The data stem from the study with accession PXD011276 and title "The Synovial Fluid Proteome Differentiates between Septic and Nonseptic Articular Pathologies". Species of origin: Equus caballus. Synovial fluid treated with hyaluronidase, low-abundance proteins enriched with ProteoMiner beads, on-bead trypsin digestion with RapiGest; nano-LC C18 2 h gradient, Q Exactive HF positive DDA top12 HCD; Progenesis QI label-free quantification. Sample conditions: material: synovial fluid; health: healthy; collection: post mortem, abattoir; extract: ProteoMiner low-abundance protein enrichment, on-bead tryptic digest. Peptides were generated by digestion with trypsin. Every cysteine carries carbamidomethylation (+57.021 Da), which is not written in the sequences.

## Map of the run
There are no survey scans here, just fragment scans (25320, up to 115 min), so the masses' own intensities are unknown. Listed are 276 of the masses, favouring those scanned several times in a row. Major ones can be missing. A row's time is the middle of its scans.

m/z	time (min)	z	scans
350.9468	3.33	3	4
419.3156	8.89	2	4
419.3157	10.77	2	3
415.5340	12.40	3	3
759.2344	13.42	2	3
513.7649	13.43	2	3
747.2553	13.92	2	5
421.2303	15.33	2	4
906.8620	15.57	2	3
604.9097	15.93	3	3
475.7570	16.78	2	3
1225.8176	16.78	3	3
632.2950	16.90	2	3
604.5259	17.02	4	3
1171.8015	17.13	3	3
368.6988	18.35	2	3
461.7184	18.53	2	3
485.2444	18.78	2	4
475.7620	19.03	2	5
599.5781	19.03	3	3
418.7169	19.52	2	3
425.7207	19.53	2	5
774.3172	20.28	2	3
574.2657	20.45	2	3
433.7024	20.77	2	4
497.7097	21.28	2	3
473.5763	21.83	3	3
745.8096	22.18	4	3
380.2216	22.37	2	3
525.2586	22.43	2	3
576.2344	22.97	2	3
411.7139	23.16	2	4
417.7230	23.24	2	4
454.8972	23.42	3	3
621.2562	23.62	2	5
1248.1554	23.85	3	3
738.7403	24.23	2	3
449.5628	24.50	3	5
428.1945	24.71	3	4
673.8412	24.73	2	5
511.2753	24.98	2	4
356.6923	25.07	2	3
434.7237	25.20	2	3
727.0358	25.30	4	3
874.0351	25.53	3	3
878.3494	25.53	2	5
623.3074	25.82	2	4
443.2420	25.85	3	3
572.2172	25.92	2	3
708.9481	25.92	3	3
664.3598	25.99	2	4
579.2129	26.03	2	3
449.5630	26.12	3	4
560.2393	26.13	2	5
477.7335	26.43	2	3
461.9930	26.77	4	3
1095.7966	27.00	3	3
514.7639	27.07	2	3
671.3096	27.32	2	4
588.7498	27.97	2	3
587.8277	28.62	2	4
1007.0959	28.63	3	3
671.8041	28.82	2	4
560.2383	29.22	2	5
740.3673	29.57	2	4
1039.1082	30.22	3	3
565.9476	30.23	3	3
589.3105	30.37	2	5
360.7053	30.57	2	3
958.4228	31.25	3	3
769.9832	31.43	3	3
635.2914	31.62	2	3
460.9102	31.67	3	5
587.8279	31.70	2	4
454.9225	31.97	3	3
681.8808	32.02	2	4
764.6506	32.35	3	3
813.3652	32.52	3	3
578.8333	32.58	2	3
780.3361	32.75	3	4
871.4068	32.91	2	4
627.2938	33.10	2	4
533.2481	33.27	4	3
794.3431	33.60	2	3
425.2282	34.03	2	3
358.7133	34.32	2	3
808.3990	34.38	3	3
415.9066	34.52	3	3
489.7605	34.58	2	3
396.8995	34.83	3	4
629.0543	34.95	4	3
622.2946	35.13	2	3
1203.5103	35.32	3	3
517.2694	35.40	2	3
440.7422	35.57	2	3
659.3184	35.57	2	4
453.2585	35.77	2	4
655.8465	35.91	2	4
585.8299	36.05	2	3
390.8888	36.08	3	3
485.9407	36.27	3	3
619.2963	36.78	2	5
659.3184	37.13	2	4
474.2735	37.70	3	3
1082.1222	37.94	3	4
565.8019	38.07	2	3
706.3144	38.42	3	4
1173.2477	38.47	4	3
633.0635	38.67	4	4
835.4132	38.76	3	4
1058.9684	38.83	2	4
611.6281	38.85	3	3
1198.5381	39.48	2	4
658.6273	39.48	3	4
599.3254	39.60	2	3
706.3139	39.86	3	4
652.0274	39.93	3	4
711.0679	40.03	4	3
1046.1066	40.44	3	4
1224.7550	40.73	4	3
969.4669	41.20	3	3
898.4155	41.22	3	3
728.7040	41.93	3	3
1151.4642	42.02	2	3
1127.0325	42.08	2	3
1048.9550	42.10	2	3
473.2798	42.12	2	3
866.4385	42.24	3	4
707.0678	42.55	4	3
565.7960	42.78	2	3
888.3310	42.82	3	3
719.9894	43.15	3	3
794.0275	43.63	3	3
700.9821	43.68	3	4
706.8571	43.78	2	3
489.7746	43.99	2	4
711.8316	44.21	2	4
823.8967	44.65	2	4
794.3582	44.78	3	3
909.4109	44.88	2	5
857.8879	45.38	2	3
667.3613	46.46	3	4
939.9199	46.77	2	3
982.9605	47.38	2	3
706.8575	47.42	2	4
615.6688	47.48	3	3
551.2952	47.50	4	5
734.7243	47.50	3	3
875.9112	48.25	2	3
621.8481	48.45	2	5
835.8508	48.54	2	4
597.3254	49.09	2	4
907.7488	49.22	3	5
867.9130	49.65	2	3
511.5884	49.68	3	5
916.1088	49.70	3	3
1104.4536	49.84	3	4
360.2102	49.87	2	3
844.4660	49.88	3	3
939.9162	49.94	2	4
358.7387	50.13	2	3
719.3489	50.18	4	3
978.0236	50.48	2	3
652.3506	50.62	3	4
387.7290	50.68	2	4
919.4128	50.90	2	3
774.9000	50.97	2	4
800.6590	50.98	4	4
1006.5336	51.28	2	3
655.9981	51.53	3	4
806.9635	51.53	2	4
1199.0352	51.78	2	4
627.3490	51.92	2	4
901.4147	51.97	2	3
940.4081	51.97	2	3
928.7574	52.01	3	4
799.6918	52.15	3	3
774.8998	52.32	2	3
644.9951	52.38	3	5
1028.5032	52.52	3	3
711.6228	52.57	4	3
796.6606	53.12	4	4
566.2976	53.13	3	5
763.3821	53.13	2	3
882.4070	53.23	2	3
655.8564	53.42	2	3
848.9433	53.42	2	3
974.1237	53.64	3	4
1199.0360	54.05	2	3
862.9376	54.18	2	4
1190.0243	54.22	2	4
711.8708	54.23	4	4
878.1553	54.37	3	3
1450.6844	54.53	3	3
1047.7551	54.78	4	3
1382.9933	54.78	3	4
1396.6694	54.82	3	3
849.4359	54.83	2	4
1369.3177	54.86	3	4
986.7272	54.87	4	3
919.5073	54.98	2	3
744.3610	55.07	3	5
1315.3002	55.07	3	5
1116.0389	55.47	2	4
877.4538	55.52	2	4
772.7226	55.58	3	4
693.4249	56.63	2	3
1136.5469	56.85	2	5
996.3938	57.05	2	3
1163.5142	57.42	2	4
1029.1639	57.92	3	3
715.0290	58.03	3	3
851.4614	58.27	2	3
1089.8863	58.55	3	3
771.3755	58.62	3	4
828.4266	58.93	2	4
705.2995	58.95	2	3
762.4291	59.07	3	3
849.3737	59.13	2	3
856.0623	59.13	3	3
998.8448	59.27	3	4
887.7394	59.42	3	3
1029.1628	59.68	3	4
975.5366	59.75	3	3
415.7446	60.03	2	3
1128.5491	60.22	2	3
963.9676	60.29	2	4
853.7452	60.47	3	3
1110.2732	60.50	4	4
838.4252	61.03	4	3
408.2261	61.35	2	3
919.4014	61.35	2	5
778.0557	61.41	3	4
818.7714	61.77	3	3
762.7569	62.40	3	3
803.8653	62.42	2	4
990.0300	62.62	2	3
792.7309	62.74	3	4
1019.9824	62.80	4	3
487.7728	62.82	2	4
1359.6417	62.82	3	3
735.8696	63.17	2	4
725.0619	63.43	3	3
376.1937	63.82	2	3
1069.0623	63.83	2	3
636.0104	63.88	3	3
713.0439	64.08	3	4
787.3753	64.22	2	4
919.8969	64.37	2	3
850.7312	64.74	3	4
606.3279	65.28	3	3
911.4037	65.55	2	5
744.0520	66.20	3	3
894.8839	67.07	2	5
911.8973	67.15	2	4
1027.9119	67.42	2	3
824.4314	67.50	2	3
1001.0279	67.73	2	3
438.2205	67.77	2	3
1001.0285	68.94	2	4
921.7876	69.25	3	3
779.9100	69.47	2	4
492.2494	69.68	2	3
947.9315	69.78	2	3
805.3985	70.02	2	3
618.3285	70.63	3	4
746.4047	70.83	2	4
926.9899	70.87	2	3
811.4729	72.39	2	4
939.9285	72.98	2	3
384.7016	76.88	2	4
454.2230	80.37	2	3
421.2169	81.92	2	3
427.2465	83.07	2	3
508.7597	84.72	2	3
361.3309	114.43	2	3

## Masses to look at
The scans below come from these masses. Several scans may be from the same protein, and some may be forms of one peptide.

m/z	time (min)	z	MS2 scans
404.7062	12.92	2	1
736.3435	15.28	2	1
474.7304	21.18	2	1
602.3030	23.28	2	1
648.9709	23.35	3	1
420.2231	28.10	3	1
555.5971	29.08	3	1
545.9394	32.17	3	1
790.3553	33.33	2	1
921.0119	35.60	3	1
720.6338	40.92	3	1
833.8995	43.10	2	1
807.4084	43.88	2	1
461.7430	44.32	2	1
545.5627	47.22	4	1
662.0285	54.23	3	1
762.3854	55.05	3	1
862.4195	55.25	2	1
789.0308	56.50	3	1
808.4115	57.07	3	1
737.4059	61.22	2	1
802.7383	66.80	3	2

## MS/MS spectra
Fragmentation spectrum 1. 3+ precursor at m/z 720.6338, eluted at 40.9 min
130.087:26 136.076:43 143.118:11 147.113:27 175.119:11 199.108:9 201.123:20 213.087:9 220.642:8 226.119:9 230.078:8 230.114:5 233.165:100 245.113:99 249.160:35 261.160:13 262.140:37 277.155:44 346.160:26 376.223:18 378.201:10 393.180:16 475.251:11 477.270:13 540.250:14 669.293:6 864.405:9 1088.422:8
Possible peptides:
1) FLDNSTEHQCMQEFMDK (fairly confident)
Protein: Histamine N-methyltransferase (HNMT, F7ATK9)
Peak assignments: 233.165 = a_2+, 245.113 = y_2-NH3+, 262.140 = y_2+, 147.113 = y_1+, 130.087 = y_1-NH3+, 393.180 = y_3+, 540.250 = y_4+, 261.160 = b_2+, 230.078 = DN internal, 1088.422 = y_8+, 669.293 = y_5+

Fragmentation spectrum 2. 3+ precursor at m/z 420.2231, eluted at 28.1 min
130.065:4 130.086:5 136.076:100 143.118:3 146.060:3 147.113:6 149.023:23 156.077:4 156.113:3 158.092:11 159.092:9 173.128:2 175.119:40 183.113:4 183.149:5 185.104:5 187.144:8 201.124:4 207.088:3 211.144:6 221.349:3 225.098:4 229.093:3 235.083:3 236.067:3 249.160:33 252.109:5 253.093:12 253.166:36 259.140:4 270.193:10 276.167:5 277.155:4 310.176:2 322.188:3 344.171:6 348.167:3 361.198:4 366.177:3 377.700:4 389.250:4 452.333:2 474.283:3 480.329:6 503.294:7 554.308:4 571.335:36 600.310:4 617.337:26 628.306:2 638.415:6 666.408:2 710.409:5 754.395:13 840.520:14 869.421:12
Possible peptides:
1) LYLDHNNLTR (confident)
Protein: Fibromodulin (FMOD, A2Q126)
Peak assignments: 136.076 = Y immonium, 175.119 = y_1+, 249.160 = a_2+, 617.337 = y_5+, 754.395 = y_6+, 253.093 = DH internal, 869.421 = y_7+, 158.092 = y_1-NH3+, 503.294 = y_4+, 276.167 = y_2+, 252.109 = HN internal, 389.250 = y_3+, 225.098 = DH-CO internal, 377.700 = y_6++, 600.310 = y_5-NH3+, 277.155 = b_2+, 366.177 = LDH internal, 229.093 = NN internal

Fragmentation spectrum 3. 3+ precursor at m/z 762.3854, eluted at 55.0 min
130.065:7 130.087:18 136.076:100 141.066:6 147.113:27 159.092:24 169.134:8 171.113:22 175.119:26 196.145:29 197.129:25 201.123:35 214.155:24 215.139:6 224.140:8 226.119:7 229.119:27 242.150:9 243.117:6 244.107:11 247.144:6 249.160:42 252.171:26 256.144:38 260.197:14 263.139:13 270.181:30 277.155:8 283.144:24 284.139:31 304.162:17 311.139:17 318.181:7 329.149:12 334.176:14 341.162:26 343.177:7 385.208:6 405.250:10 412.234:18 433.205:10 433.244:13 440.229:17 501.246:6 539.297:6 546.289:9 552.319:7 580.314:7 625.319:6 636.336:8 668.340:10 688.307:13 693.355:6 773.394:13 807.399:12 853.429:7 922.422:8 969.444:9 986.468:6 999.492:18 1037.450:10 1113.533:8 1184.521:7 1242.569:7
Possible peptides:
1) LYPWGVVEVENPEHNDFLK (fairly confident)
Protein: Septin (SEPTIN2, A0A9L0R6Y1)
Peak assignments: 136.076 = Y immonium, 249.160 = a_2+, 147.113 = y_1+, 341.162 = PWG internal, 159.092 = W immonium, 130.087 = y_1-NH3+, 999.492 = y_8+, 440.229 = PWGV internal, 260.197 = y_2+, 773.394 = y_6+, 668.340 = PWGVVE internal, 1113.533 = y_9+, 636.336 = y_5+, 277.155 = b_2+, 343.177 = WGV internal, 1242.569 = y_10+, 539.297 = PWGVV internal, 385.208 = GVVE internal

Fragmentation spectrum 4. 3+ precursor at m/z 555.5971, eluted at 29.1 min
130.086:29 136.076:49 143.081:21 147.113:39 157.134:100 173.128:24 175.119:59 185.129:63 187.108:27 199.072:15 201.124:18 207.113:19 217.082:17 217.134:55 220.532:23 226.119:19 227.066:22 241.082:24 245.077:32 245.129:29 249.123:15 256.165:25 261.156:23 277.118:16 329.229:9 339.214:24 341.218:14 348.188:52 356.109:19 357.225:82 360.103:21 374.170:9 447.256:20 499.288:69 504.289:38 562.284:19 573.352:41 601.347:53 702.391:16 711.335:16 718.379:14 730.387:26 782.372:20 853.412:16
Possible peptides:
1) RISPFEEDEDVSNK (confident)
Protein: Syndecan (SDC4, A0A9L0RVY5)
Peak assignments: 357.225 = b_3+, 601.347 = b_5+, 348.188 = y_3+, 573.352 = a_5+, 147.113 = y_1+, 130.086 = y_1-NH3+, 730.387 = b_6+, 339.214 = b_3-H2O+, 261.156 = y_2+, 360.103 = DED internal, 447.256 = y_4+, 562.284 = y_5+, 702.391 = a_6+, 329.229 = a_3+, 374.170 = PFE internal

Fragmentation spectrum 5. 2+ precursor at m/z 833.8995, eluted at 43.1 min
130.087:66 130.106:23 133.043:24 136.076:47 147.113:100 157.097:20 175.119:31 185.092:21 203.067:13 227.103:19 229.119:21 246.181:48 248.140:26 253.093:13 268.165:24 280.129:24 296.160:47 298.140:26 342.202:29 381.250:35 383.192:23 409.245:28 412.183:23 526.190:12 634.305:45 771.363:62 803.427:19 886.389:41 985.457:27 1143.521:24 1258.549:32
Possible peptides:
1) (-17.03)-QALLDSAVDHGSDEVK (confident)
Protein: T-complex protein 1 subunit beta (CCT2, A0A3Q2GXR2)
Peak assignments: 147.113 = y_1+, 130.087 = y_1-NH3+, 771.363 = y_7+, 246.181 = y_2+, 296.160 = b_3+, 634.305 = y_6+, 886.389 = y_8+, 381.250 = a_4+, 1258.549 = y_12+, 342.202 = LLD internal, 409.245 = b_4+, 985.457 = y_9+, 1143.521 = y_11+, 268.165 = a_3+, 229.119 = LD internal, 203.067 = DS internal, 253.093 = DH internal

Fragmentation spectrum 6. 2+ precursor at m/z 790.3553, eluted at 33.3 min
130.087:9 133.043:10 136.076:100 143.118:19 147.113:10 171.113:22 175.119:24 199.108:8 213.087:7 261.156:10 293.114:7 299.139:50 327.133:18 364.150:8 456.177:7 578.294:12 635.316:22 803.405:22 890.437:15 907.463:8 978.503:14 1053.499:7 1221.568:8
Possible peptides:
1) YYEAYSPAGPGYGGK (confident)
Protein: LIM domain containing preferred translocation partner in lipoma (LPP, F7CTC3)
Peak assignments: 136.076 = Y immonium, 299.139 = a_2+, 803.405 = y_9+, 635.316 = y_7+, 327.133 = b_2+, 890.437 = y_10+, 578.294 = y_6+, 261.156 = y_3+, 147.113 = y_1+, 130.087 = y_1-NH3+, 364.150 = YEA internal, 456.177 = b_3+, 293.114 = YE internal, 1053.499 = y_11+

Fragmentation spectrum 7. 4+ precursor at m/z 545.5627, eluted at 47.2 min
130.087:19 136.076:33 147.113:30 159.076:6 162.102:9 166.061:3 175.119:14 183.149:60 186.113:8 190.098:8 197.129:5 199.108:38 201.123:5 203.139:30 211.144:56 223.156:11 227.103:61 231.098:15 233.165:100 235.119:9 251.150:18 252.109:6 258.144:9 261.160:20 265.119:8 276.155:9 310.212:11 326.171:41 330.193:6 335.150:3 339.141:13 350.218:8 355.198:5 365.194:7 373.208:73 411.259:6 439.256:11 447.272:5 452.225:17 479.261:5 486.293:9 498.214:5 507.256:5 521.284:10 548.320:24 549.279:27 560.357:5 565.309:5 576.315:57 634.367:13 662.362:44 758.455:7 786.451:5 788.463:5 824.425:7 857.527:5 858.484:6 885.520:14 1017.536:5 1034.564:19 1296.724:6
Possible peptides:
1) IFPEVIHPLVPLSNHIPEK (fairly confident)
Protein: Syndecan (SDC4, A0A9L0RVY5)
Peak assignments: 233.165 = a_2+, 373.208 = y_3+, 576.315 = PEVIH internal, 662.362 = PLSNHI internal, 326.171 = PEV internal, 147.113 = y_1+, 549.279 = PLSNH internal, 261.160 = b_2+, 1034.564 = y_9+, 130.087 = y_1-NH3+, 452.225 = LSNH internal, 339.141 = SNH internal, 439.256 = PEVI internal, 310.212 = PLV internal, 276.155 = y_2+, 258.144 = y_2-H2O+, 486.293 = y_4+, 350.218 = VIH internal, 824.425 = y_7+, 365.194 = NHI internal, 1017.536 = y_9-NH3+, 355.198 = y_3-H2O+, 479.261 = EVIH internal, 447.272 = VIHP internal

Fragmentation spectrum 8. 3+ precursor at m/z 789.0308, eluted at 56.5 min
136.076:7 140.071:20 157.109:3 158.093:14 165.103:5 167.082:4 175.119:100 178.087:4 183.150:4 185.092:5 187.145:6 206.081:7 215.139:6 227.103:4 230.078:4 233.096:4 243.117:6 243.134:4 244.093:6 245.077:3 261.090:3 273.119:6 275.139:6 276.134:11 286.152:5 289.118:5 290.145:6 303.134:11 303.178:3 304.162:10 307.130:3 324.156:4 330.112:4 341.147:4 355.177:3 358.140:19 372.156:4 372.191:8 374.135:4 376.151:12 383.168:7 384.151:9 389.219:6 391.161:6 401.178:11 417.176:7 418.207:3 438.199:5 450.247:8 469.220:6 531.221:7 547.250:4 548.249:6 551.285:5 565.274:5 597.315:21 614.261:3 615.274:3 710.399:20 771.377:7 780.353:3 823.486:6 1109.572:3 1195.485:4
Possible peptides:
1) EMSPPENINDEGNDIIFFQR (fairly confident)
Protein: Interleukin-18 (IL18, Q9XSQ7)
Peak assignments: 175.119 = y_1+, 597.315 = y_4+, 710.399 = y_5+, 158.093 = y_1-NH3+, 450.247 = y_3+, 823.486 = y_6+, 438.199 = PPEN internal, 286.152 = y_2-NH3+, 551.285 = PPENI internal, 324.156 = PPE internal, 330.112 = b_3-H2O+, 233.096 = a_2+, 341.147 = PEN internal, 157.109 = y_1-H2O+, 303.178 = y_2+, 1109.572 = y_9+, 261.090 = b_2+

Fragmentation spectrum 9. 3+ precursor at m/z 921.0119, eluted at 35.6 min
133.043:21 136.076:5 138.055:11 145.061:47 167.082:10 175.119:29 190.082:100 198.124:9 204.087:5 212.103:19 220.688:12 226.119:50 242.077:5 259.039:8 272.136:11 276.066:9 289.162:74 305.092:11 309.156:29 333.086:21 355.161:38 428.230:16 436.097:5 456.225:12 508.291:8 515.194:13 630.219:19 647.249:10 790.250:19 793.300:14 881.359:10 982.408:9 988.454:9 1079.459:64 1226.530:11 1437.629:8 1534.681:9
Possible peptides:
1) DCPQECDCPPNFPTAMYCDNRN (doubtful)
Protein: Fibromodulin (FMOD, A2Q126), if the peptide is right
Peak assignments: 289.162 = y_2+, 133.043 = C(cam) immonium, 630.219 = b_5+, 790.250 = b_6+, 272.136 = y_2-NH3+, 276.066 = b_2+, 136.076 = Y immonium

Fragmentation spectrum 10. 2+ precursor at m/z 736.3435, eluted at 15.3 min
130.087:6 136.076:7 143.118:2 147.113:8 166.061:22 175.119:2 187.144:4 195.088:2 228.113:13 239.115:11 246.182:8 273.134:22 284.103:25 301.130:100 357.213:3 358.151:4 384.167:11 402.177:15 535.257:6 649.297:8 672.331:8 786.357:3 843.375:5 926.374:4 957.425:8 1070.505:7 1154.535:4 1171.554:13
Possible peptides:
1) YHTINGHNCEVK (confident)
Protein: Heterogeneous nuclear ribonucleoprotein A3 (HNRNPA3, A0A9L0SG96)
Peak assignments: 301.130 = b_2+, 273.134 = a_2+, 402.177 = b_3+, 1171.554 = y_10+, 239.115 = HT internal, 384.167 = b_3-H2O+, 649.297 = y_5+, 246.182 = y_2+, 957.425 = y_8+, 147.113 = y_1+, 136.076 = Y immonium, 1070.505 = y_9+, 535.257 = y_4+, 130.087 = y_1-NH3+, 843.375 = y_7+, 1154.535 = y_10-NH3+, 786.357 = y_6+, 357.213 = y_3-H2O+, 195.088 = GH internal

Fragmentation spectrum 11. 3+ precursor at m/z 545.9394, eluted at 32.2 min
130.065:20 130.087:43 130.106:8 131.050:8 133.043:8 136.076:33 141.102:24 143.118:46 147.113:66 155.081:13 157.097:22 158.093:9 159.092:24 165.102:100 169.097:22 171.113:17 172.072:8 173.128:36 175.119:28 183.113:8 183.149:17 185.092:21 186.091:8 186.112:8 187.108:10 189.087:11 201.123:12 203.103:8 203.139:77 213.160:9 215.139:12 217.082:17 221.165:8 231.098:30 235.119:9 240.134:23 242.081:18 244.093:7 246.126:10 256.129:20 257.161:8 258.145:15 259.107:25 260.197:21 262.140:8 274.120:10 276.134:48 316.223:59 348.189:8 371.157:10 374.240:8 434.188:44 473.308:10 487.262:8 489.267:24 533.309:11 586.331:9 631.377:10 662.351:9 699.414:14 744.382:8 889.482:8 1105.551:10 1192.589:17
Possible peptides:
1) FQAPSGEEKESWIK (confident)
Protein: Pleckstrin homology domain containing O2 (PLEKHO2, A0A3Q2I1Y0)
Peak assignments: 147.113 = y_1+, 276.134 = b_2+, 130.087 = y_1-NH3+, 259.107 = b_2-NH3+, 159.092 = W immonium, 260.197 = y_2+, 256.129 = APS internal, 1192.589 = y_10+, 533.309 = y_4+, 371.157 = PSGE internal, 1105.551 = y_9+, 662.351 = y_5+

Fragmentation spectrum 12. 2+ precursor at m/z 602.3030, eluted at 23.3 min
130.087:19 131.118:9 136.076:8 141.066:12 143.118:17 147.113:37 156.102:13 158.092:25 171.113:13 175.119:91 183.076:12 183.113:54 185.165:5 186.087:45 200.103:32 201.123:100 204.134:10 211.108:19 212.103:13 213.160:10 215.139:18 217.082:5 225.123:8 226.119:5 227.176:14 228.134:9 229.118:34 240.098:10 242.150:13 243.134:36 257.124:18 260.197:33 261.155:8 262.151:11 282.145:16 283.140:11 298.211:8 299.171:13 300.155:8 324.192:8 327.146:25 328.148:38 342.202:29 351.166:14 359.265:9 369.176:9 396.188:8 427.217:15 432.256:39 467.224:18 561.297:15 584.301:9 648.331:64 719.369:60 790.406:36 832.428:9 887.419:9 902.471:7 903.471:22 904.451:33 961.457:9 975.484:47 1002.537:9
Possible peptides:
1) EVANAASEGLSR (confident)
Protein: Pleckstrin homology domain containing O2 (PLEKHO2, A0A3Q2I1Y0)
Peak assignments: 201.123 = a_2+, 175.119 = y_1+, 648.331 = y_6+, 719.369 = y_7+, 975.484 = y_10+, 186.087 = AN internal, 432.256 = y_4+, 790.406 = y_8+, 229.118 = b_2+, 904.451 = y_9+, 158.092 = y_1-NH3+, 211.108 = b_2-H2O+, 467.224 = b_5-H2O+, 257.124 = ANA internal, 143.118 = VA-CO internal, 282.145 = b_3-H2O+, 561.297 = y_5+, 171.113 = VA internal, 262.151 = y_2+, 887.419 = y_9-NH3+, 300.155 = b_3+, 396.188 = b_4-H2O+, 217.082 = SE internal

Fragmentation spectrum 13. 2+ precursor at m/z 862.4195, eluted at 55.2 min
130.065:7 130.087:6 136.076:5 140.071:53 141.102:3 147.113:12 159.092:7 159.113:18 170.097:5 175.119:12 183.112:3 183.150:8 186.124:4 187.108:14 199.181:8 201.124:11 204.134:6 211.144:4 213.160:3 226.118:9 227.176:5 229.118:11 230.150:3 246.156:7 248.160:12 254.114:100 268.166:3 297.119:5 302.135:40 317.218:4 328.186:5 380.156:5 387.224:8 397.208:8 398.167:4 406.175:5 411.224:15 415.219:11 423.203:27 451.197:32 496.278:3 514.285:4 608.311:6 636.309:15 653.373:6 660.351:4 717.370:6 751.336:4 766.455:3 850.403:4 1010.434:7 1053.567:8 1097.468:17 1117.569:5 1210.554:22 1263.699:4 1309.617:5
Possible peptides:
1) SVDLVLSCVDNFEAR (confident)
Protein: Ubiquitin-like modifier-activating enzyme 5 (UBA5, A0A5F5Q3Z6)
Peak assignments: 302.135 = b_3+, 1210.554 = y_10+, 159.113 = a_2+, 1097.468 = y_9+, 636.309 = y_5+, 187.108 = b_2+, 175.119 = y_1+, 415.219 = b_4+, 387.224 = a_4+, 397.208 = b_4-H2O+, 246.156 = y_2+, 1010.434 = y_8+, 1309.617 = y_11+, 328.186 = VDL internal, 514.285 = b_5+, 850.403 = y_7+, 751.336 = y_6+, 496.278 = b_5-H2O+

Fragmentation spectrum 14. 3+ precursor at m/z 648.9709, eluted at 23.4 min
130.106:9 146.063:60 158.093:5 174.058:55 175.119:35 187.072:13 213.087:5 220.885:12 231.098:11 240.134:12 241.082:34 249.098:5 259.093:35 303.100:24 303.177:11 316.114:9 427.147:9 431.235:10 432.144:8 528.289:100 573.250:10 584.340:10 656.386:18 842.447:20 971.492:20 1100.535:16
Possible peptides:
1) (+42.01)-MEEEGVKEEGEKPQGAR (confident)
Protein: Pleckstrin homology domain containing O2 (PLEKHO2, A0A3Q2I1Y0)
Peak assignments: 528.289 = y_5+, 146.063 = a_1+, 174.058 = b_1+, 259.093 = EE internal, 175.119 = y_1+, 241.082 = EE-H2O internal, 303.100 = b_2+, 842.447 = y_8+, 971.492 = y_9+, 656.386 = y_6+, 1100.535 = y_10+, 187.072 = EG internal, 303.177 = y_3+, 231.098 = EE-CO internal, 431.235 = y_4+, 316.114 = EEG internal, 432.144 = b_3+, 158.093 = y_1-NH3+

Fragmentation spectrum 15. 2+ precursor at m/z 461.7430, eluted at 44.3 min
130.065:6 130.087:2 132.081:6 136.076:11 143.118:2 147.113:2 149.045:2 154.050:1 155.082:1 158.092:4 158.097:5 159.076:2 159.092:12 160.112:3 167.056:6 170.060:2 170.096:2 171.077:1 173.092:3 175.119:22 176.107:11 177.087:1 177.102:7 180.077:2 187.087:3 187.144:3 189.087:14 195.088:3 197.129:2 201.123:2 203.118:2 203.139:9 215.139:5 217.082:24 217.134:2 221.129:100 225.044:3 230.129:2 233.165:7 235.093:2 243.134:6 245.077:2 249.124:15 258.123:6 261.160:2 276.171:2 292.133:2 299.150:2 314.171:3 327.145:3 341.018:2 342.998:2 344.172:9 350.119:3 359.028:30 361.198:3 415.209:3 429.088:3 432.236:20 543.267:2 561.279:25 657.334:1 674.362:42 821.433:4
Possible peptides:
1) TFLEAWR (confident)
Protein: Endosialin (CD248, A0A3Q2HA78)
Peak assignments: 221.129 = a_2+, 674.362 = y_5+, 561.279 = y_4+, 175.119 = y_1+, 432.236 = y_3+, 249.124 = b_2+, 159.092 = W immonium, 344.172 = y_2-NH3+, 233.165 = FL-CO internal, 258.123 = AW internal, 243.134 = LE internal, 215.139 = LE-CO internal, 821.433 = y_6+, 158.092 = y_1-NH3+, 314.171 = LEA internal, 361.198 = y_2+, 415.209 = y_3-NH3+, 261.160 = FL internal, 543.267 = y_4-H2O+, 230.129 = AW-CO internal, 657.334 = y_5-NH3+

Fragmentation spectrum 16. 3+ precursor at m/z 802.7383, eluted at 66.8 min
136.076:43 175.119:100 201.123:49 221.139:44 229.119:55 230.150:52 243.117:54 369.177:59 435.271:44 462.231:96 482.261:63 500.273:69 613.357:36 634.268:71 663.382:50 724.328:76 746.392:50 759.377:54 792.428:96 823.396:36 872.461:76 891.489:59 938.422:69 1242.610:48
Possible peptides:
1) (-17.03)-QAPQTIHLPSGEILDVFDASER (fairly confident)
Protein: Cytoplasmic aconitate hydratase (ACO1, A0A9L0STE1)
Peak assignments: 175.119 = y_1+, 462.231 = y_4+, 724.328 = y_6+, 872.461 = b_8+, 938.422 = y_8+, 759.377 = b_7+, 1242.610 = b_12+, 823.396 = y_7+

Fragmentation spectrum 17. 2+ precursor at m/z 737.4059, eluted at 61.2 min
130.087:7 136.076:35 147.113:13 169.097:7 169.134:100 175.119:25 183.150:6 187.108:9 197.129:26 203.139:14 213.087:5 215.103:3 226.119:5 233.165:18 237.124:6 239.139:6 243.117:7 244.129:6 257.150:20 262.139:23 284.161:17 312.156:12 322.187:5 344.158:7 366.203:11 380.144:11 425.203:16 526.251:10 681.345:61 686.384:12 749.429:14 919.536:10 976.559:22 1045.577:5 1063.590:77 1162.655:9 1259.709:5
Possible peptides:
1) VDPVSGGLSNLLFR (confident)
Protein: ethanolamine kinase (CHKB, F7BIE6)
Peak assignments: 1063.590 = y_10+, 175.119 = y_1+, 976.559 = y_9+, 284.161 = a_3+, 749.429 = y_6+, 312.156 = b_3+, 919.536 = y_8+, 1162.655 = y_11+, 187.108 = a_2+, 244.129 = VSG internal, 1045.577 = y_10-H2O+, 226.119 = VSG-H2O internal, 322.187 = y_2+, 1259.709 = y_12+, 215.103 = b_2+

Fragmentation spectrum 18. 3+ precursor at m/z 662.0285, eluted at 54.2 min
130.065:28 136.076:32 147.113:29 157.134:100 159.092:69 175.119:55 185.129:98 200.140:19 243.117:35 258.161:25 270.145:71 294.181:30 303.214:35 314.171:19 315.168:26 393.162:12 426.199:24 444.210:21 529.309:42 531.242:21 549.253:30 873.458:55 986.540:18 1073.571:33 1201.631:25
Possible peptides:
1) LAEWVAIQSISAWPEKR (confident)
Protein: Cytosolic non-specific dipeptidase (CNDP2, F7B5P1)
Peak assignments: 157.134 = a_2+, 185.129 = b_2+, 159.092 = W immonium, 175.119 = y_1+, 873.458 = y_7+, 529.309 = y_4+, 303.214 = y_2+, 1073.571 = y_9+, 1201.631 = y_10+, 314.171 = b_3+, 986.540 = y_8+

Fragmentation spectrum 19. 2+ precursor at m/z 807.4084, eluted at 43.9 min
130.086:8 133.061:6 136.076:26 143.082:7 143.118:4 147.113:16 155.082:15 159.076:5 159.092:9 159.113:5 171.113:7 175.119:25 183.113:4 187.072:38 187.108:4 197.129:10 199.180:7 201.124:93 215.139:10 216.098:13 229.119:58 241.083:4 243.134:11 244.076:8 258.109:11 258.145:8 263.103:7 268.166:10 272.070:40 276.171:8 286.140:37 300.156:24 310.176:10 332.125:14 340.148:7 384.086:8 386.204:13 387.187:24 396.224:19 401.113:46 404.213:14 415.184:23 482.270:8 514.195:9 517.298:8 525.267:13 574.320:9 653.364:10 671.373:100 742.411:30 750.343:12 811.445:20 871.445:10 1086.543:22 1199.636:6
Possible peptides:
1) DLGELSQEAPGLQEK (confident)
Protein: Pleckstrin homology domain containing O2 (PLEKHO2, A0A3Q2I1Y0)
Peak assignments: 671.373 = y_6+, 201.124 = a_2+, 229.119 = b_2+, 187.072 = GE internal, 286.140 = b_3+, 742.411 = y_7+, 300.156 = LGE internal, 387.187 = y_3-NH3+, 415.184 = b_4+, 1086.543 = y_10+, 396.224 = PGLQ internal, 147.113 = y_1+, 155.082 = PG internal, 404.213 = y_3+, 386.204 = y_3-H2O+, 216.098 = SQ internal, 525.267 = PGLQE internal, 258.109 = QE internal, 243.134 = EL internal, 215.139 = EL-CO internal, 268.166 = PGL internal, 871.445 = y_8+, 653.364 = y_6-H2O+, 574.320 = y_5+, 517.298 = y_4+, 130.086 = y_1-NH3+, 258.145 = a_3+, 171.113 = LG internal, 1199.636 = y_11+, 159.076 = GE-CO internal, 143.118 = LG-CO internal

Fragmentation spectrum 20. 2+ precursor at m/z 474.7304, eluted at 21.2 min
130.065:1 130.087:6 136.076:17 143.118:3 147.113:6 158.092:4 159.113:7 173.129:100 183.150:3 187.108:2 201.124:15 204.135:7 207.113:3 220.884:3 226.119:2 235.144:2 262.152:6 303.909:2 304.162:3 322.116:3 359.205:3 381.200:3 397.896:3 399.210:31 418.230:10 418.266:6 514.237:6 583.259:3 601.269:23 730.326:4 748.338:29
Possible peptides:
1) SLFSDHSR (confident)
Protein: Histamine N-methyltransferase (HNMT, F7ATK9)
Peak assignments: 173.129 = a_2+, 399.210 = y_3+, 748.338 = y_6+, 601.269 = y_5+, 201.124 = b_2+, 262.152 = y_2+, 514.237 = y_4+, 158.092 = y_1-NH3+, 730.326 = y_6-H2O+, 381.200 = y_3-H2O+, 583.259 = y_5-H2O+

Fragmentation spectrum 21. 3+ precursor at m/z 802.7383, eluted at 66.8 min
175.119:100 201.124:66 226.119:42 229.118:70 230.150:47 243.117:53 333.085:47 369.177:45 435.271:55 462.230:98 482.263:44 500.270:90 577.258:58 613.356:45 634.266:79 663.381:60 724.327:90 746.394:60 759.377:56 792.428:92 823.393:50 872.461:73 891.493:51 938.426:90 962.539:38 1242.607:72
Same precursor as scan 16 and at about the same time. Shared peaks include scan 16's b_7+, b_8+, b_12+, y_1+, y_4+, y_6+, y_7+ and y_8+.
Possible peptides:
1) (-17.03)-QAPQTIHLPSGEILDVFDASER (fairly confident)
Protein: Cytoplasmic aconitate hydratase (ACO1, A0A9L0STE1)
Peak assignments: 175.119 = y_1+, 462.230 = y_4+, 938.426 = y_8+, 724.327 = y_6+, 872.461 = b_8+, 1242.607 = b_12+, 229.118 = LD internal, 201.124 = LD-CO internal, 577.258 = y_5+, 759.377 = b_7+, 823.393 = y_7+, 226.119 = PQ internal

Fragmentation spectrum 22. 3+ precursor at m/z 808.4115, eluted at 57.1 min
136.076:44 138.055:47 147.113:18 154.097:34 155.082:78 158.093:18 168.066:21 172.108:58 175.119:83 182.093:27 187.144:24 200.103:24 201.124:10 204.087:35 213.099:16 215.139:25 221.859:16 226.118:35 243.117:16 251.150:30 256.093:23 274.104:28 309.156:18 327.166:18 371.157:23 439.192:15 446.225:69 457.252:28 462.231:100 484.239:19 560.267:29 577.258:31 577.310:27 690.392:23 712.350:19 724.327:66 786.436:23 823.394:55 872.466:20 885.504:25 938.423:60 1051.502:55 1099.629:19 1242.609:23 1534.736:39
Compared with scan 16, the neutral mass is about 17.02 Da heavier. Shared peaks include scan 16's y_1+, y_4+, y_6+, y_7+ and y_8+.
Possible peptides:
1) QAPQTIHLPSGEILDVFDASER (fairly confident)
Protein: Cytoplasmic aconitate hydratase (ACO1, A0A9L0STE1)
Peak assignments: 462.231 = y_4+, 175.119 = y_1+, 724.327 = y_6+, 938.423 = y_8+, 172.108 = a_2+, 823.394 = y_7+, 1051.502 = y_9+, 1534.736 = y_14+, 226.118 = PQ internal, 577.258 = y_5+, 251.150 = IH internal, 182.093 = b_2-H2O+, 577.310 = PQTIH internal, 215.139 = TI internal, 200.103 = b_2+, 187.144 = TI-CO internal, 1242.609 = b_12-NH3+, 371.157 = PSGE internal, 690.392 = PQTIHL internal, 872.466 = b_8-NH3+, 484.239 = PSGEI internal, 158.093 = y_1-NH3+, 327.166 = PQT internal, 309.156 = PQT-H2O internal
Probable second peptide in the scan: GDTLETLVLLNPSDK, charge 2, m/z 807.93; its peaks: 147.113 = y_1+, 274.104 = b_3+, 446.225 = y_4+, 560.267 = y_5+, 786.436 = y_7+, 885.504 = y_8+, 1099.629 = y_10+

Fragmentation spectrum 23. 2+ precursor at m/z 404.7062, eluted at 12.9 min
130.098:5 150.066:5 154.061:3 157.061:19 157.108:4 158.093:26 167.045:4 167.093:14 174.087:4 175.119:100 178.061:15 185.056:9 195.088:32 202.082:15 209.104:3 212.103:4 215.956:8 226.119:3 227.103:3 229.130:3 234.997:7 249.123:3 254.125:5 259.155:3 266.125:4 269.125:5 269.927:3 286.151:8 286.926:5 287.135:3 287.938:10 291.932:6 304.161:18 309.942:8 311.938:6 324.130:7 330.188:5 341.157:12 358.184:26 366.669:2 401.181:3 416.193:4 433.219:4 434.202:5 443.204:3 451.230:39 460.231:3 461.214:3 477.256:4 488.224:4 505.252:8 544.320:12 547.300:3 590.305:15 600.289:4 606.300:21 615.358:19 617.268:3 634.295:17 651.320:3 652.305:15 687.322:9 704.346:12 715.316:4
Possible peptides:
1) GGSRFER (fairly confident)
Protein: Immunoglobulin like domain containing receptor 2 (ILDR2, A0A9L0RE73)
Peak assignments: 175.119 = y_1+, 451.230 = y_3+, 158.093 = y_1-NH3+, 358.184 = b_4+, 606.300 = a_6+, 304.161 = y_2+, 634.295 = b_6+, 590.305 = y_4-NH3+, 202.082 = b_3+, 341.157 = b_4-NH3+, 286.151 = y_2-H2O+, 505.252 = b_5+, 434.202 = y_3-NH3+, 330.188 = a_4+, 477.256 = a_5+, 157.108 = y_1-H2O+, 433.219 = y_3-H2O+, 488.224 = b_5-NH3+, 174.087 = a_3+, 287.135 = y_2-NH3+, 617.268 = b_6-NH3+

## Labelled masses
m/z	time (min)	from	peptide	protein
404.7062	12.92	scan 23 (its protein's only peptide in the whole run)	GGSRFER	ILDR2 (rests on one peptide)
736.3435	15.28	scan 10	YHTINGHNCEVK	HNRNPA3
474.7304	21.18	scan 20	SLFSDHSR	HNMT
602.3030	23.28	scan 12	EVANAASEGLSR	PLEKHO2
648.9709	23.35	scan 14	(+42.01)-MEEEGVKEEGEKPQGAR	PLEKHO2
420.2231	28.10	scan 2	LYLDHNNLTR	FMOD
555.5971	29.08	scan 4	RISPFEEDEDVSNK	SDC4
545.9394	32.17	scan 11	FQAPSGEEKESWIK	PLEKHO2
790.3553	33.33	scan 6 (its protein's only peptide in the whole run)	YYEAYSPAGPGYGGK	LPP (rests on one peptide)
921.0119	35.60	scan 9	DCPQECDCPPNFPTAMYCDNRN (only a guess)	FMOD, if the peptide is right
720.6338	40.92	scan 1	FLDNSTEHQCMQEFMDK	HNMT
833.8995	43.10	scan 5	(-17.03)-QALLDSAVDHGSDEVK	CCT2
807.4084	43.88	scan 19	DLGELSQEAPGLQEK	PLEKHO2
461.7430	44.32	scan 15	TFLEAWR	CD248
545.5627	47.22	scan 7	IFPEVIHPLVPLSNHIPEK	SDC4
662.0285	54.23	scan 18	LAEWVAIQSISAWPEKR	CNDP2
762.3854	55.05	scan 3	LYPWGVVEVENPEHNDFLK	SEPTIN2
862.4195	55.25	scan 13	SVDLVLSCVDNFEAR	UBA5
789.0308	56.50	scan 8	EMSPPENINDEGNDIIFFQR	IL18
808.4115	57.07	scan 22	QAPQTIHLPSGEILDVFDASER	ACO1
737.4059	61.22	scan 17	VDPVSGGLSNLLFR	CHKB
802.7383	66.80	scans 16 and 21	(-17.03)-QAPQTIHLPSGEILDVFDASER	ACO1

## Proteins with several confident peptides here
- Scans 1 and 20: 2 peptides of Histamine N-methyltransferase (HNMT, F7ATK9). These scans cover residues 7-14 and 22-38 of its 292 residues.
- Scans 4 and 7: 2 peptides of Syndecan (SDC4, A0A9L0RVY5). These scans cover residues 79-97 and 120-133 of its 203 residues.
- Scans 11, 12, 14 and 19: 4 peptides of Pleckstrin homology domain containing O2 (PLEKHO2, A0A3Q2I1Y0). These scans cover residues 1-17, 99-112, 161-172 and 472-486 of its 499 residues.